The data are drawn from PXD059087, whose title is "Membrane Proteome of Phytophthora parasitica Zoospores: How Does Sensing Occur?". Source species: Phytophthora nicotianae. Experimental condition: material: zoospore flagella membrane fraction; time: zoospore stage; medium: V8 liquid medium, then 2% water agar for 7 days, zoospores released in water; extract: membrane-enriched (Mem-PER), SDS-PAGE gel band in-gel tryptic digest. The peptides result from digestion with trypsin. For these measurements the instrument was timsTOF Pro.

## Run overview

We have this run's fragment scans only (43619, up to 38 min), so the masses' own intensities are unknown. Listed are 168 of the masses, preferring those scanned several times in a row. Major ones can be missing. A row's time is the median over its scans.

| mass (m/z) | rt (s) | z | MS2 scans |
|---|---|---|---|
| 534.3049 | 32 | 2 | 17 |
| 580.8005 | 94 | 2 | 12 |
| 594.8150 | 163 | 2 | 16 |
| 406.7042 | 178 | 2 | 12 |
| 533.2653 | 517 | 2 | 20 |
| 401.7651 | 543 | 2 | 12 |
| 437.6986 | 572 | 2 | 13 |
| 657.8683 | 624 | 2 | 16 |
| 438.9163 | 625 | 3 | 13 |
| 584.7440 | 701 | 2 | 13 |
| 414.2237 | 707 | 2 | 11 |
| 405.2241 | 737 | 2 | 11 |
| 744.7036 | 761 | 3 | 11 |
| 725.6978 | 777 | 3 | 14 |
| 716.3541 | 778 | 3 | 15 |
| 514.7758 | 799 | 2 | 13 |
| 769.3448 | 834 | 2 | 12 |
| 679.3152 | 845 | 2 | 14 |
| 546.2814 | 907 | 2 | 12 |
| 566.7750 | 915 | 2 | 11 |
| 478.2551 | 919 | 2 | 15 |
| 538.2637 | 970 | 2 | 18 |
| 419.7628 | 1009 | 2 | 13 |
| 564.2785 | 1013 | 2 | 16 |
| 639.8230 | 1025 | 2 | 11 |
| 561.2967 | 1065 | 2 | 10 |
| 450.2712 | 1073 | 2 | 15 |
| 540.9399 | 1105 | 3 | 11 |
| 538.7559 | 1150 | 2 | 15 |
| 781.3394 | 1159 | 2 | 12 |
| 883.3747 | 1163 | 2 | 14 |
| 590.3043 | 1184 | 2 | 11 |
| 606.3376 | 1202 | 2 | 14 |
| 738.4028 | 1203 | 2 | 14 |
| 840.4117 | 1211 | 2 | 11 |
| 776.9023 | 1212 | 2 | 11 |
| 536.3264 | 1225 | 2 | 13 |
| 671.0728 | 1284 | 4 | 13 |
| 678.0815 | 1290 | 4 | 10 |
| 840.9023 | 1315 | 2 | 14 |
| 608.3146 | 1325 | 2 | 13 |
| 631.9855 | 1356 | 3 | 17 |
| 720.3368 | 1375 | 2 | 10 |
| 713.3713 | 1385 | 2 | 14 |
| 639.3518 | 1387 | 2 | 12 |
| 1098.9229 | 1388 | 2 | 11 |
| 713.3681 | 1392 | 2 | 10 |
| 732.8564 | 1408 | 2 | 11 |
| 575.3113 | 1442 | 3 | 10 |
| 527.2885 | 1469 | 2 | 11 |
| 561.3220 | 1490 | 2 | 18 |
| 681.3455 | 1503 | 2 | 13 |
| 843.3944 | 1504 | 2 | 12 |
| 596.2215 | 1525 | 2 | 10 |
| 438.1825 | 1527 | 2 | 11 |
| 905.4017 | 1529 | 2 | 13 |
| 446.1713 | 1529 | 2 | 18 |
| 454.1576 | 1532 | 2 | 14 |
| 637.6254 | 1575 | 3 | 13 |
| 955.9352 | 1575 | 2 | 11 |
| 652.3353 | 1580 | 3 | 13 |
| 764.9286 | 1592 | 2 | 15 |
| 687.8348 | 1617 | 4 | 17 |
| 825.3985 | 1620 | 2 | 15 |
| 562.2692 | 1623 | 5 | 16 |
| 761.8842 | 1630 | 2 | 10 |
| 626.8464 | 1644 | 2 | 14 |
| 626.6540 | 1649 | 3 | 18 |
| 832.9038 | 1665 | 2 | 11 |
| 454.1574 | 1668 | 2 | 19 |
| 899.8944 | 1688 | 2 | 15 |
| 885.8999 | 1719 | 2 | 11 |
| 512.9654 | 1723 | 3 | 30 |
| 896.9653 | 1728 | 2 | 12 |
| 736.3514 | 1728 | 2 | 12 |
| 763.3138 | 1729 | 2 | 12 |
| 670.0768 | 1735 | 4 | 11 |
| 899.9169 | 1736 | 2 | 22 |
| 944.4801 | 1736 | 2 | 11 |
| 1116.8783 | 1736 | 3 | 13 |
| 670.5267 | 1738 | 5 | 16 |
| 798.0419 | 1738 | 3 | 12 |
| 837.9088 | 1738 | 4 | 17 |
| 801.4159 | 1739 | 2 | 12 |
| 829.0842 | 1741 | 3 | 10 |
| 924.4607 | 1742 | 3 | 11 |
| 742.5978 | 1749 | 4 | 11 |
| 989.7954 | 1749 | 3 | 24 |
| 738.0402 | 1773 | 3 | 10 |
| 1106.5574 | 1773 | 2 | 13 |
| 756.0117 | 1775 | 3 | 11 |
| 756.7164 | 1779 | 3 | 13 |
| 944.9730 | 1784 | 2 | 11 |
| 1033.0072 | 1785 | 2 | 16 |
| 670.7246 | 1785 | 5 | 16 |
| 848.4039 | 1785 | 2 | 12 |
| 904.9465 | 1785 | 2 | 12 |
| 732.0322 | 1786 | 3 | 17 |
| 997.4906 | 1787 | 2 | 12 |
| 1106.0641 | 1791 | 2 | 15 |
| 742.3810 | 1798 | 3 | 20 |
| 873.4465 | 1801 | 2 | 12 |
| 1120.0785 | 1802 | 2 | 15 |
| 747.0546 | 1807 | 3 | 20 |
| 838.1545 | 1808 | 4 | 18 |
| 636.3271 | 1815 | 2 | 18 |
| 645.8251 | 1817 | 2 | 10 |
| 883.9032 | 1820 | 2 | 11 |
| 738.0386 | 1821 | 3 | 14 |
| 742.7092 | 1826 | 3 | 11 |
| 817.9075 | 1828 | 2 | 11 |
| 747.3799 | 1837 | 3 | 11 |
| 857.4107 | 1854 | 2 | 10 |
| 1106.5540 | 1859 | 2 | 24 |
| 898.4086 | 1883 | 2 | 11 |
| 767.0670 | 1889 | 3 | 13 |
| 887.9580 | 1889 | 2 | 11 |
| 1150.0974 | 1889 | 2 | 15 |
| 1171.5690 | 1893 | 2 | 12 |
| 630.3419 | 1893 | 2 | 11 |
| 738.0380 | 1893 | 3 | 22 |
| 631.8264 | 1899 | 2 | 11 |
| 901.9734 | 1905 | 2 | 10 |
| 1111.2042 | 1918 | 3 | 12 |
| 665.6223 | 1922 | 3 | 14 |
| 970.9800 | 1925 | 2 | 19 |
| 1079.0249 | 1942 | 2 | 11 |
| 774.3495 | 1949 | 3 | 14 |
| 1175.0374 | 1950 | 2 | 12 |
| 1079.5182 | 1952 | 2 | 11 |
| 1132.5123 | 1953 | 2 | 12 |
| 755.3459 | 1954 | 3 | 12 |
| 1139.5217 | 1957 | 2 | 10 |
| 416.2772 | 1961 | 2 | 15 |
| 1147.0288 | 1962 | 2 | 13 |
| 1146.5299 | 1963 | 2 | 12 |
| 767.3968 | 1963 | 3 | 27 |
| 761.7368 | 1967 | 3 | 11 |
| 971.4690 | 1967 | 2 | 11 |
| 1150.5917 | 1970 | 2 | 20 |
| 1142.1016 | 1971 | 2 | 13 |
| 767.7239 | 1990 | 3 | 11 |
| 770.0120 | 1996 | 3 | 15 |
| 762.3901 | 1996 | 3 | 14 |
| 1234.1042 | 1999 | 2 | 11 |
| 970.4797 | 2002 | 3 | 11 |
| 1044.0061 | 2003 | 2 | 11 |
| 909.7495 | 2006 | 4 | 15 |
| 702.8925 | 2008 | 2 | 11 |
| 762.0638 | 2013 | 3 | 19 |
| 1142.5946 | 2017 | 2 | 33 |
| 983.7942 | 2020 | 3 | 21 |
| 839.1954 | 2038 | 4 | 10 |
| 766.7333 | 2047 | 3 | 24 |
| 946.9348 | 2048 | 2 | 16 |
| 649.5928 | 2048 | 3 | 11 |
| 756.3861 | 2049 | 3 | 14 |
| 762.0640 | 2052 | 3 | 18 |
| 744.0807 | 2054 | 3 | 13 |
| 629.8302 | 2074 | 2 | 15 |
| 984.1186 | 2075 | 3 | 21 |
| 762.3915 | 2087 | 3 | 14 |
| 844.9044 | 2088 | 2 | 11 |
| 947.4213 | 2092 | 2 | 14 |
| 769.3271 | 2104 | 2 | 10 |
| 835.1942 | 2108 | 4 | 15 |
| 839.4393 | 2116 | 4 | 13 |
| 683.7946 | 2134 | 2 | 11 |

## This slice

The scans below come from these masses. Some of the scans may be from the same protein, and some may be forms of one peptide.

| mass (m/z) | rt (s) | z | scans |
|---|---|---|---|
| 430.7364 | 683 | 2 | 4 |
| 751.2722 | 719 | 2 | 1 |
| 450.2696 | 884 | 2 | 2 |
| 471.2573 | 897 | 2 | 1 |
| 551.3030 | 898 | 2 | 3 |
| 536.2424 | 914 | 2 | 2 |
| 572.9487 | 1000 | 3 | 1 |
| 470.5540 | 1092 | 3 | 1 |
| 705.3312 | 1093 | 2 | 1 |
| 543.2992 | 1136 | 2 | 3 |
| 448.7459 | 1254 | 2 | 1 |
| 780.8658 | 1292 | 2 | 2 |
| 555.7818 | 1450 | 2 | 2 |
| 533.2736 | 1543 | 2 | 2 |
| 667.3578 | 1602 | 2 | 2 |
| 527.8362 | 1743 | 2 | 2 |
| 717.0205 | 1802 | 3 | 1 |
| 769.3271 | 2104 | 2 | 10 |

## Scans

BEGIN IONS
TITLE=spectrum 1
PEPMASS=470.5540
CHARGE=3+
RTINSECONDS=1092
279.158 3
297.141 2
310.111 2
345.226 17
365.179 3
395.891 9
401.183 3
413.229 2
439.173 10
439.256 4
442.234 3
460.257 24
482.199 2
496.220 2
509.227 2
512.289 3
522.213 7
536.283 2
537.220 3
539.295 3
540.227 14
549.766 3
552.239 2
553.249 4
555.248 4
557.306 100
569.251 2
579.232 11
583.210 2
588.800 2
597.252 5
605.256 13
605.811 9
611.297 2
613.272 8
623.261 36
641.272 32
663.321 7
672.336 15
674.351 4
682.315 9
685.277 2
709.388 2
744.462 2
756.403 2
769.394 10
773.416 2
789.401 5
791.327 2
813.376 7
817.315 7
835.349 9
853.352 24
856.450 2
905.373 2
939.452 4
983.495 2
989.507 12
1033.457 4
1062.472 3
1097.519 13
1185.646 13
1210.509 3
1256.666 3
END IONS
Proposed peptide: DWHTTPDPDGIR
ID confidence: secure
Other candidates: none found
From: Lysosomal Pro-X carboxypeptidase (L914_14024, W2MU20)
Peak identities: 345.226 = y3+; 460.257 = y4+; 557.306 = y5+; 279.158 = y5++; 672.336 = y6+; 769.394 = y7+; 439.173 = b3+; 540.227 = b4+; 641.272 = b5+; 853.352 = b7+; 539.295 = y5-H2O+; 522.213 = b4-H2O+; 623.261 = b5-H2O+; 835.349 = b7-H2O+

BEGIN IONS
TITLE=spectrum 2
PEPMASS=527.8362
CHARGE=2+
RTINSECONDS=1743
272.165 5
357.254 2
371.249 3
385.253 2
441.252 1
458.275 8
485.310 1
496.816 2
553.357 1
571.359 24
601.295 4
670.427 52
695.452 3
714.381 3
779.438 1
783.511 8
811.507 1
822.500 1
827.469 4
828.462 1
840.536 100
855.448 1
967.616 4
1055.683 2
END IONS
Proposed peptide: TIGIVISPVR
ID confidence: secure
Other candidates: none found
From: Glucosidase 2 subunit beta (AM587_10014941, A0A0W8DL12)
Peak identities: 458.275 = y4+; 571.359 = y5+; 670.427 = y6+; 783.511 = y7+; 840.536 = y8+; 272.165 = b3+; 441.252 = y4-NH3+

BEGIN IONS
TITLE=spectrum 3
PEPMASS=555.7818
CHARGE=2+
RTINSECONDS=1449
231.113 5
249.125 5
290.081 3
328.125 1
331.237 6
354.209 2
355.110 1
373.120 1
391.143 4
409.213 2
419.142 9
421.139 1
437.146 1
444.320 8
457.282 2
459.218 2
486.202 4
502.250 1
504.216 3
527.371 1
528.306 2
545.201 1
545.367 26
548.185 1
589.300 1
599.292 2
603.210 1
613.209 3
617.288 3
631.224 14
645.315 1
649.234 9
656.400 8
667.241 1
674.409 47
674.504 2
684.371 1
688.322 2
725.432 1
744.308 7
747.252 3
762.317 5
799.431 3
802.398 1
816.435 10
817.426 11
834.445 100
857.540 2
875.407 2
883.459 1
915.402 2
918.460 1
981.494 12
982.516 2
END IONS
Proposed peptide: EFC[+57.0215]ETLLAK
ID confidence: secure
Other candidates: none found
From: Profilin (L917_14838, W2KM20)
Peak identities: 331.237 = y3+; 444.320 = y4+; 545.367 = y5+; 674.409 = y6+; 834.445 = y7+; 981.494 = y8+; 437.146 = b3+; 667.241 = b5+; 656.400 = y6-H2O+; 816.435 = y7-H2O+; 817.426 = y7-NH3+; 409.213 = y7-NH3++; 419.142 = b3-H2O+; 548.185 = b4-H2O+; 649.234 = b5-H2O+; 762.317 = b6-H2O+; 875.407 = b7-H2O+; 249.125 = a2+; 290.081 = int. C[+57.0215]E; 504.216 = int. C[+57.0215]ETL

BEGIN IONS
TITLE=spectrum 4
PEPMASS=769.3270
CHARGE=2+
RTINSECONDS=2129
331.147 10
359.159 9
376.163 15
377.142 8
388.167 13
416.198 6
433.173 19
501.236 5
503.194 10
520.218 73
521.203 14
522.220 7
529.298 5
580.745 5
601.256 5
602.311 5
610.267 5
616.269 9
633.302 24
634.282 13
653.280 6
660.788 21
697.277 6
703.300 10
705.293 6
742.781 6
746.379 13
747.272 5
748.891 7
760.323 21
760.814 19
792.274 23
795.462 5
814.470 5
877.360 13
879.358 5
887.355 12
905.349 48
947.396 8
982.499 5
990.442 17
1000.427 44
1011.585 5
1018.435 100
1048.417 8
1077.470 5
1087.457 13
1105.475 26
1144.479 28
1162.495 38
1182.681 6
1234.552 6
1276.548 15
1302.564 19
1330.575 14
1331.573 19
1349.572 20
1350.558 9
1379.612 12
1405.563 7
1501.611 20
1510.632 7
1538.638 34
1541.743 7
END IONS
Proposed peptide: not identified

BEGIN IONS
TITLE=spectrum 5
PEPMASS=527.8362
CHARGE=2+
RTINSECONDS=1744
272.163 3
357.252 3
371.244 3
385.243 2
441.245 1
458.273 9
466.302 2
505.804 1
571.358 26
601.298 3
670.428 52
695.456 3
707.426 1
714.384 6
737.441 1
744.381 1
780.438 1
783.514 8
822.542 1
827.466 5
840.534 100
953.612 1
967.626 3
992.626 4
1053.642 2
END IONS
The same precursor as scan 2 and at about the same time. The peaks in common include scan 2's b3+, y4+, y5+, y6+, y7+ and y8+.
Proposed peptide: TIGIVISPVR
ID confidence: secure
Other candidates: none found
From: Glucosidase 2 subunit beta (AM587_10014941, A0A0W8DL12)
Peak identities: 371.244 = y3+; 458.273 = y4+; 571.358 = y5+; 670.428 = y6+; 783.514 = y7+; 840.534 = y8+; 953.612 = y9+; 272.163 = b3+; 385.243 = b4+; 441.245 = y4-NH3+; 466.302 = b5-H2O+; 357.252 = a4+

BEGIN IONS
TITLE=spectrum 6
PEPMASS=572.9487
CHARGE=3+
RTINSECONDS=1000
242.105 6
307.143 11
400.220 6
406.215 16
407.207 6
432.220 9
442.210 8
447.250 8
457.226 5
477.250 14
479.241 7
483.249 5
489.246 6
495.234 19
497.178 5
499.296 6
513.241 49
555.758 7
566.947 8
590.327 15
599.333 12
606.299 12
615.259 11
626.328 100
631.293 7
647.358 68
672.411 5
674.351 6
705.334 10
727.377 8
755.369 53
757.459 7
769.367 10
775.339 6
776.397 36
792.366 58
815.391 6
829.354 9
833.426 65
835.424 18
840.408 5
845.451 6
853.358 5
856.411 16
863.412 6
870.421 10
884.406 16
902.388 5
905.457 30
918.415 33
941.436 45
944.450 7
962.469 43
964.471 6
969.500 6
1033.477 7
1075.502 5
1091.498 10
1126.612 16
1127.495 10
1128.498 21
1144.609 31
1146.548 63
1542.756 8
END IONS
Proposed peptide: RGDPSLEEGEGIAVC[+57.0215]K
ID confidence: secure
Other candidates: none found
From: Profilin (L917_14838, W2KM20)
Peak identities: 307.143 = y2+; 406.215 = y3+; 477.250 = y4+; 590.327 = y5+; 647.358 = y6+; 776.397 = y7+; 833.426 = y8+; 962.469 = y9+; 1091.498 = y10+; 513.241 = b5+; 626.328 = b6+; 755.369 = b7+; 884.406 = b8+; 941.436 = b9+; 1127.495 = b11+; 944.450 = y9-H2O+; 495.234 = b5-H2O+; 727.377 = a7+; 856.411 = a8+; 566.947 = parent-H2O+++

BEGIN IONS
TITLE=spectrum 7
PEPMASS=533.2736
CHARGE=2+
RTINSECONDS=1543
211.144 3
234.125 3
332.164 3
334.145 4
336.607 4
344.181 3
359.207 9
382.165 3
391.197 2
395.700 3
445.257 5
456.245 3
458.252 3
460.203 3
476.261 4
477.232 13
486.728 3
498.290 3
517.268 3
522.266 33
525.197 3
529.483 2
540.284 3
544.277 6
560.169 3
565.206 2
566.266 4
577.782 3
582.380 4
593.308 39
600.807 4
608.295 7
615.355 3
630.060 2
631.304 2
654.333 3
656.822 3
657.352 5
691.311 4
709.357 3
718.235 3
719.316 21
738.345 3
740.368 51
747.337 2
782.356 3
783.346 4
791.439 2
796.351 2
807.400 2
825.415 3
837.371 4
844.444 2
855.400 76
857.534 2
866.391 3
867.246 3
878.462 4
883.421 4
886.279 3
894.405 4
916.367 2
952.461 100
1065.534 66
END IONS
Proposed peptide: LPDFAYPSR
ID confidence: secure
Other candidates: none found
From: Glucosidase 2 subunit beta (AM587_10014941, A0A0W8DL12)
Peak identities: 359.207 = y3+; 522.266 = y4+; 593.308 = y5+; 740.368 = y6+; 855.400 = y7+; 952.461 = y8+; 211.144 = b2+; 544.277 = b5+; 1065.534 = parent+; 691.311 = int. PDFAYP

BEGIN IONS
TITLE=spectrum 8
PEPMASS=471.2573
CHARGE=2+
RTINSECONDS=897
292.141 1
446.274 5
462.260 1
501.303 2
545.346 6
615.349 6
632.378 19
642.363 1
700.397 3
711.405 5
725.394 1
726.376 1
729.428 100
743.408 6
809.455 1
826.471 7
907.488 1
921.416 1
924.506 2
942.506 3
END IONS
Proposed peptide: DPPSVISAR
ID confidence: secure
Other candidates: none found
From: Lysosomal Pro-X carboxypeptidase (L914_14024, W2MU20)
Peak identities: 446.274 = y4+; 545.346 = y5+; 632.378 = y6+; 729.428 = y7+; 826.471 = y8+; 615.349 = y6-NH3+; 711.405 = y7-H2O+; 809.455 = y8-NH3+; 462.260 = parent-H2O++

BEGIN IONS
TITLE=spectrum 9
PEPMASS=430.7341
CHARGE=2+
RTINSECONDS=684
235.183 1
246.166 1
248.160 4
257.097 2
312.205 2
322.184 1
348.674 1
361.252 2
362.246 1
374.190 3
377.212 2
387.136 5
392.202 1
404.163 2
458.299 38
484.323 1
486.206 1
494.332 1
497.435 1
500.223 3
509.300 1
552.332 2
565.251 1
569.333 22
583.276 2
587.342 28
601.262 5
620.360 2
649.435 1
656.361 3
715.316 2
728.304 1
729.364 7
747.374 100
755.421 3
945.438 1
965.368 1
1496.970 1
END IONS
Proposed peptide: LC[+57.0215]EPLTK
ID confidence: secure
Other candidates: none found
From: Lysosomal Pro-X carboxypeptidase (L914_14024, W2MU20)
Peak identities: 248.160 = y2+; 458.299 = y4+; 587.342 = y5+; 747.374 = y6+; 374.190 = y6++; 500.223 = b4+; 569.333 = y5-H2O+; 729.364 = y6-H2O+; 387.136 = int. C[+57.0215]EP

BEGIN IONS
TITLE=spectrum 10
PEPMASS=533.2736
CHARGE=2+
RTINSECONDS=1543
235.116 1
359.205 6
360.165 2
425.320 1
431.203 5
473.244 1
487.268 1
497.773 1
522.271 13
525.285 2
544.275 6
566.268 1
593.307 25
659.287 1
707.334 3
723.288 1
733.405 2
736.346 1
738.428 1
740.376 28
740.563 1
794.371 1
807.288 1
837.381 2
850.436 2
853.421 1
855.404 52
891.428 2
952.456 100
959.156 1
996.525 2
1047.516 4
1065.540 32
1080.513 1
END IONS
The same precursor as scan 7 and at about the same time. Recurring here: that scan's b5+, y3+, y4+, y5+, y6+, y7+ and y8+.
Proposed peptide: LPDFAYPSR
ID confidence: secure
Other candidates: none found
From: Glucosidase 2 subunit beta (AM587_10014941, A0A0W8DL12)
Peak identities: 359.205 = y3+; 522.271 = y4+; 593.307 = y5+; 740.376 = y6+; 855.404 = y7+; 952.456 = y8+; 473.244 = b4+; 544.275 = b5+; 891.428 = b8+; 1065.540 = parent+

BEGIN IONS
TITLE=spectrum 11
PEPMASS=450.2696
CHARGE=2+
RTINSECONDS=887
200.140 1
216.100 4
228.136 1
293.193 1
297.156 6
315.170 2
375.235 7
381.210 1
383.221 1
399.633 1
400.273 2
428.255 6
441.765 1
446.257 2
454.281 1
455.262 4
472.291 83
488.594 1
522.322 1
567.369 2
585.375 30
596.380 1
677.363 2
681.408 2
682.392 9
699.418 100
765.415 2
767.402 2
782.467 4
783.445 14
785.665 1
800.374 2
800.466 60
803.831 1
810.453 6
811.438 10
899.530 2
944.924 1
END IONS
Proposed peptide: VTNLPISR
ID confidence: secure
Other candidates: none found
From: Glucosidase 2 subunit beta (AM587_10014941, A0A0W8DL12)
Peak identities: 375.235 = y3+; 472.291 = y4+; 585.375 = y5+; 293.193 = y5++; 699.418 = y6+; 800.466 = y7+; 315.170 = b3+; 428.255 = b4+; 454.281 = y4-H2O+; 455.262 = y4-NH3+; 228.136 = y4-NH3++; 567.369 = y5-H2O+; 681.408 = y6-H2O+; 682.392 = y6-NH3+; 782.467 = y7-H2O+; 783.445 = y7-NH3+; 297.156 = b3-H2O+; 441.765 = parent-NH3++; 899.530 = parent+; 216.100 = int. TN

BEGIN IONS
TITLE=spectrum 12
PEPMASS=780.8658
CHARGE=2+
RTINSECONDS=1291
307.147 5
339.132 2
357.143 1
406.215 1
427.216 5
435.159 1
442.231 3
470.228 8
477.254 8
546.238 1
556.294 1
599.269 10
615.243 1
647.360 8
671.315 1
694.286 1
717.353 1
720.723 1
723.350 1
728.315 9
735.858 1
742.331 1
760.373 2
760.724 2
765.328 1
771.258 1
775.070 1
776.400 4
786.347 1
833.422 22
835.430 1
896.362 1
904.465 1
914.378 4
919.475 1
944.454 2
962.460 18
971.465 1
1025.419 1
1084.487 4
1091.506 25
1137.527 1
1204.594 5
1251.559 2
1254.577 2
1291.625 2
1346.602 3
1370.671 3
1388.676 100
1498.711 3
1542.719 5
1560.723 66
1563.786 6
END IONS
Against scan 6, this peptide measures about 156.11 Da lighter. Recurring here: scan 6's y2+, y3+, y4+, y6+, y7+, y8+, y9+ and y10+. Moved by the same mass: that scan's b5+ to 357.143 (b4+ here), b6+ to 470.228 (b5+ here), b7+ to 599.269 (b6+ here), b8+ to 728.315 (b7+ here).
Proposed peptide: GDPSLEEGEGIAVC[+57.0215]K
ID confidence: secure
Other candidates: none found
From: Profilin (L917_14838, W2KM20)
Peak identities: 307.147 = y2+; 406.215 = y3+; 477.254 = y4+; 647.360 = y6+; 776.400 = y7+; 833.422 = y8+; 962.460 = y9+; 1091.506 = y10+; 1204.594 = y11+; 1291.625 = y12+; 1388.676 = y13+; 357.143 = b4+; 470.228 = b5+; 599.269 = b6+; 728.315 = b7+; 914.378 = b9+; 1084.487 = b11+; 1254.577 = b13+; 944.454 = y9-H2O+; 1370.671 = y13-H2O+; 339.132 = b4-H2O+; 896.362 = b9-H2O+; 1137.527 = b12-H2O+; 442.231 = a5+; 1560.723 = parent+

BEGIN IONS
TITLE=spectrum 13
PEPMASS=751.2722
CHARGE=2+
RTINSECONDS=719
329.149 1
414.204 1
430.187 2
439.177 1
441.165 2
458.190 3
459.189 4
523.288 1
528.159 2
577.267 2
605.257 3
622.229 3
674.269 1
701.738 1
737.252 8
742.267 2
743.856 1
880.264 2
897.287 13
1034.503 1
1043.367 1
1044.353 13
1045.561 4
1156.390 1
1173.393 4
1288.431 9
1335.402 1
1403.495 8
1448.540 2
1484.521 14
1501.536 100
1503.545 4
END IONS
Proposed peptide: VNDEFC[+57.0215]DC[+57.0215]DDGR
ID confidence: secure
Other candidates: none found
From: Glucosidase 2 subunit beta (AM587_10014941, A0A0W8DL12)
Peak identities: 622.229 = y5+; 737.252 = y6+; 897.287 = y7+; 1044.353 = y8+; 1173.393 = y9+; 1288.431 = y10+; 701.738 = y11++; 329.149 = b3+; 458.190 = b4+; 605.257 = b5+; 880.264 = y7-NH3+; 1156.390 = y9-NH3+; 441.165 = b4-NH3+; 577.267 = a5+; 742.267 = parent-H2O++; 1501.536 = parent+

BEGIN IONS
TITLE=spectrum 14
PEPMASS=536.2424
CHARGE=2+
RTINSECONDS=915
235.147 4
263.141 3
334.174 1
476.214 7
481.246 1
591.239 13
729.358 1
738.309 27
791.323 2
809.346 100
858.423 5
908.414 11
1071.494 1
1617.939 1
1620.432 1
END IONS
Proposed peptide: YVAFDEDGR
ID confidence: secure
Other candidates: none found
From: Profilin (L917_14838, W2KM20)
Peak identities: 476.214 = y4+; 591.239 = y5+; 738.309 = y6+; 809.346 = y7+; 908.414 = y8+; 263.141 = b2+; 334.174 = b3+; 481.246 = b4+; 235.147 = a2+

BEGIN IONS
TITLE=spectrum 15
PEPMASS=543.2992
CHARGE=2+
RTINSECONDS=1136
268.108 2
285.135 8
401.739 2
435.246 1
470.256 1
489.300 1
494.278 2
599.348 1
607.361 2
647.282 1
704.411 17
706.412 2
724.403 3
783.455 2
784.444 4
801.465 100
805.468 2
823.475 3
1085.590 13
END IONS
Proposed peptide: FHPPLVYGR
ID confidence: secure
Other candidates: none found
From: Profilin (L917_14838, W2KM20)
Peak identities: 494.278 = y4+; 607.361 = y5+; 704.411 = y6+; 801.465 = y7+; 285.135 = b2+; 784.444 = y7-NH3+; 1085.590 = parent+

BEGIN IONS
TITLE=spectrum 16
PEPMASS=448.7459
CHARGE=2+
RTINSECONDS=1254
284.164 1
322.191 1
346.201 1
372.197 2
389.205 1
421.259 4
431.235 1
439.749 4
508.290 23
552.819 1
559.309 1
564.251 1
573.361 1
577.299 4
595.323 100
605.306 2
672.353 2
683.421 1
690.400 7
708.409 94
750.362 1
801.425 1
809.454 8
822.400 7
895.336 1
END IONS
Proposed peptide: STLSSVFR
ID confidence: secure
Other candidates: none found
From: Lysosomal Pro-X carboxypeptidase (L914_14024, W2MU20)
Peak identities: 322.191 = y2+; 421.259 = y3+; 508.290 = y4+; 595.323 = y5+; 708.409 = y6+; 809.454 = y7+; 389.205 = b4+; 690.400 = y6-H2O+; 284.164 = b3-H2O+

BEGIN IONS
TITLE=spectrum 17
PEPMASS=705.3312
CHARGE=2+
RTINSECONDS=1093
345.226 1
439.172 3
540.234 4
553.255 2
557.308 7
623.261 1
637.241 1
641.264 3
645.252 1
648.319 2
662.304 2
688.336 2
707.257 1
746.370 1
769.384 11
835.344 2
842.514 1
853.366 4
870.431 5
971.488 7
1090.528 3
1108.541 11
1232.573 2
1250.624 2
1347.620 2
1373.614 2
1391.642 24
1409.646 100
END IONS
Same neutral mass as scan 1, in a different charge state and at about the same time. The peaks in common include scan 1's b3+, b5+, y3+, y5+ and y7+.
Proposed peptide: DWHTTPDPDGIR
ID confidence: secure
Other candidates: none found
From: Lysosomal Pro-X carboxypeptidase (L914_14024, W2MU20)
Peak identities: 345.226 = y3+; 557.308 = y5+; 769.384 = y7+; 870.431 = y8+; 971.488 = y9+; 1108.541 = y10+; 439.172 = b3+; 641.264 = b5+; 1090.528 = y10-H2O+; 623.261 = b5-H2O+; 835.344 = b7-H2O+; 1409.646 = parent+

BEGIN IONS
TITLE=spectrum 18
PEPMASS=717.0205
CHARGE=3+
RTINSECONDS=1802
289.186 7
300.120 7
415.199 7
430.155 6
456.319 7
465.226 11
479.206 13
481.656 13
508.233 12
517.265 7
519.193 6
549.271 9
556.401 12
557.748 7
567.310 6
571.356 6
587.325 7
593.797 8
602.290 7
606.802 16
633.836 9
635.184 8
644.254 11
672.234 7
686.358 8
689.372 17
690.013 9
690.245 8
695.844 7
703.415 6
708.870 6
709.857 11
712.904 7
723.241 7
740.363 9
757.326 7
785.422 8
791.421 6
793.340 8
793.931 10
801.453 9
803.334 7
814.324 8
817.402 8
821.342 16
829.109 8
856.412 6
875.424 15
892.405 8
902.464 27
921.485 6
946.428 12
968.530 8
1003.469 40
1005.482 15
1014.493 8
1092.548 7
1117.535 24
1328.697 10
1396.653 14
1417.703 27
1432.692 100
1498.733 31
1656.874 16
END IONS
Proposed peptide: EDTM[+15.9949]ASGIVLLGEQYDVHR
ID confidence: probable
Other candidates: none found
From: Profilin (L917_14838, W2KM20)
Peak identities: 817.402 = y6+; 1003.469 = y8+; 1328.697 = y11+; 1656.874 = y15+; 902.464 = y16++; 821.342 = b8+; 644.254 = b7-CH4SO+; 690.245 = b7-H2O+; 803.334 = b8-H2O+; 856.412 = b9-CH4SO+

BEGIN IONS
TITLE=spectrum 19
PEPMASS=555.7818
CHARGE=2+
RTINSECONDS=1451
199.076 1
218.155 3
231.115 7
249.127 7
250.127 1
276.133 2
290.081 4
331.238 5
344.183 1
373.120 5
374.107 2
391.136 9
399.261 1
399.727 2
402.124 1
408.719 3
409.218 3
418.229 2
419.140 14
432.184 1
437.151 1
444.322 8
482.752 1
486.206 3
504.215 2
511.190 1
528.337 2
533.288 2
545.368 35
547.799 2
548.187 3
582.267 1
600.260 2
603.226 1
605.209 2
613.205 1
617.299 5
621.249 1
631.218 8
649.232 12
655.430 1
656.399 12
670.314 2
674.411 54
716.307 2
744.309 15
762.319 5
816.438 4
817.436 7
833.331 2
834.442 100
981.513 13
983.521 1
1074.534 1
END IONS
Same precursor as scan 3 and at about the same time. Recurring here: that scan's b3+, y3+, y4+, y5+, y6+, y7+ and y8+.
Proposed peptide: EFC[+57.0215]ETLLAK
ID confidence: secure
Other candidates: none found
From: Profilin (L917_14838, W2KM20)
Peak identities: 331.238 = y3+; 444.322 = y4+; 545.368 = y5+; 674.411 = y6+; 834.442 = y7+; 981.513 = y8+; 437.151 = b3+; 528.337 = y5-NH3+; 656.399 = y6-H2O+; 816.438 = y7-H2O+; 408.719 = y7-H2O++; 419.140 = b3-H2O+; 548.187 = b4-H2O+; 649.232 = b5-H2O+; 762.319 = b6-H2O+; 249.127 = a2+; 290.081 = int. C[+57.0215]E; 344.183 = int. ETL; 399.261 = int. TLLA; 504.215 = int. C[+57.0215]ETL

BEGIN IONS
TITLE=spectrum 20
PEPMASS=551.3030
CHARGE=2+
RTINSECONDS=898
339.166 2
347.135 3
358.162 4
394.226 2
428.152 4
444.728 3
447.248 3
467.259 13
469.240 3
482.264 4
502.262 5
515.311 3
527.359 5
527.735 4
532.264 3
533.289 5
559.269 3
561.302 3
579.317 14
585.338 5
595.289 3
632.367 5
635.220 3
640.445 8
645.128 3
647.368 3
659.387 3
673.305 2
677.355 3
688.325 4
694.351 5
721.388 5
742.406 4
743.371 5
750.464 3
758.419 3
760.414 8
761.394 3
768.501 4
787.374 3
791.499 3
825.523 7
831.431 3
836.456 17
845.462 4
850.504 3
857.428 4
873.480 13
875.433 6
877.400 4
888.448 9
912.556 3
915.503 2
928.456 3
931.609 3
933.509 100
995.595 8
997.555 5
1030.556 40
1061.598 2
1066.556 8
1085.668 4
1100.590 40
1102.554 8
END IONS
Proposed peptide: APPSGLPATYK
ID confidence: secure
Other candidates: none found
From: Lysosomal Pro-X carboxypeptidase (L914_14024, W2MU20)
Peak identities: 482.264 = y4+; 579.317 = y5+; 836.456 = y8+; 933.509 = y9+; 467.259 = y9++; 1030.556 = y10+; 561.302 = y5-H2O+; 915.503 = y9-H2O+; 339.166 = int. PPSG

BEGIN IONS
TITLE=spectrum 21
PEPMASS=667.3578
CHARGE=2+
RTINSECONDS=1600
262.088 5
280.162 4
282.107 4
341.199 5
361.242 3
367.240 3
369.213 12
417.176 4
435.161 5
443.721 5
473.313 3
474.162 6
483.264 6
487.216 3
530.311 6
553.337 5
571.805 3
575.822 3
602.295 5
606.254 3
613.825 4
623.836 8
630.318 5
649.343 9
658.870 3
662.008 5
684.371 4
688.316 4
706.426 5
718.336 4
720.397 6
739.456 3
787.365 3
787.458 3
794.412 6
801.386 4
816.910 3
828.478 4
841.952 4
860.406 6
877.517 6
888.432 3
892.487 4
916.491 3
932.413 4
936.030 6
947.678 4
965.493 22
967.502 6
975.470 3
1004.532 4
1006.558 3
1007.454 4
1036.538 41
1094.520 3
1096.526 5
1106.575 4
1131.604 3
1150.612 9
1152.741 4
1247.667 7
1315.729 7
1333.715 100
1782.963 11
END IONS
Proposed peptide: SPLAC[+57.0215]TTEILTK
ID confidence: probable
Other candidates: none found
From: Glucosidase 2 subunit beta (AM587_10014941, A0A0W8DL12)
Peak identities: 361.242 = y3+; 965.493 = y8+; 1036.538 = y9+; 623.836 = y11++; 369.213 = b4+; 787.458 = y7-H2O+; 1131.604 = y10-H2O+; 280.162 = b3-H2O+

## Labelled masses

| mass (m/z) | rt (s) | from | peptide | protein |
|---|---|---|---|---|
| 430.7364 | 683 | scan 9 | LC[+57.0215]EPLTK | Lysosomal Pro-X carboxypeptidase (W2MU20) |
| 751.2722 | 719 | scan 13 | VNDEFC[+57.0215]DC[+57.0215]DDGR | Glucosidase 2 subunit beta (A0A0W8DL12) |
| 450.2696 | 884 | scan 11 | VTNLPISR | Glucosidase 2 subunit beta (A0A0W8DL12) |
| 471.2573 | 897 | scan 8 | DPPSVISAR | Lysosomal Pro-X carboxypeptidase (W2MU20) |
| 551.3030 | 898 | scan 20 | APPSGLPATYK | Lysosomal Pro-X carboxypeptidase (W2MU20) |
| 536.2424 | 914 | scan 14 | YVAFDEDGR | Profilin (W2KM20) |
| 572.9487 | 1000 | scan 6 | RGDPSLEEGEGIAVC[+57.0215]K | Profilin (W2KM20) |
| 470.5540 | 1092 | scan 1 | DWHTTPDPDGIR | Lysosomal Pro-X carboxypeptidase (W2MU20) |
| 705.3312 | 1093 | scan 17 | DWHTTPDPDGIR | Lysosomal Pro-X carboxypeptidase (W2MU20) |
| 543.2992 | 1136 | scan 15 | FHPPLVYGR | Profilin (W2KM20) |
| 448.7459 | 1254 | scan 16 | STLSSVFR | Lysosomal Pro-X carboxypeptidase (W2MU20) |
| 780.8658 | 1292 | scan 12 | GDPSLEEGEGIAVC[+57.0215]K | Profilin (W2KM20) |
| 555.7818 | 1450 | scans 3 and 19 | EFC[+57.0215]ETLLAK | Profilin (W2KM20) |
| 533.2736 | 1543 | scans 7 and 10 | LPDFAYPSR | Glucosidase 2 subunit beta (A0A0W8DL12) |
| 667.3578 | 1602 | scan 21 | SPLAC[+57.0215]TTEILTK | Glucosidase 2 subunit beta (A0A0W8DL12) |
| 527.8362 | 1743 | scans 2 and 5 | TIGIVISPVR | Glucosidase 2 subunit beta (A0A0W8DL12) |
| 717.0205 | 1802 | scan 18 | EDTM[+15.9949]ASGIVLLGEQYDVHR | Profilin (W2KM20) |
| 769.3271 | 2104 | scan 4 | not assigned | - |

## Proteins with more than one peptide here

- Scans 1, 8, 9, 16, 17 and 20: 5 peptides of Lysosomal Pro-X carboxypeptidase (L914_14024, W2MU20). These scans cover residues 136-146, 335-349, 490-501 and 560-568 of its 586 residues.
- Scans 2, 5, 7, 10, 11, 13 and 21: 5 peptides of Glucosidase 2 subunit beta (AM587_10014941, A0A0W8DL12). These scans cover residues 51-70, 341-350, 380-388 and 571-582 of its 594 residues.
- Scans 3, 6, 12, 14, 15, 18 and 19: 6 peptides of Profilin (L917_14838, W2KM20). These scans cover residues 79-87, 111-129, 164-188 and 217-225 of its 227 residues.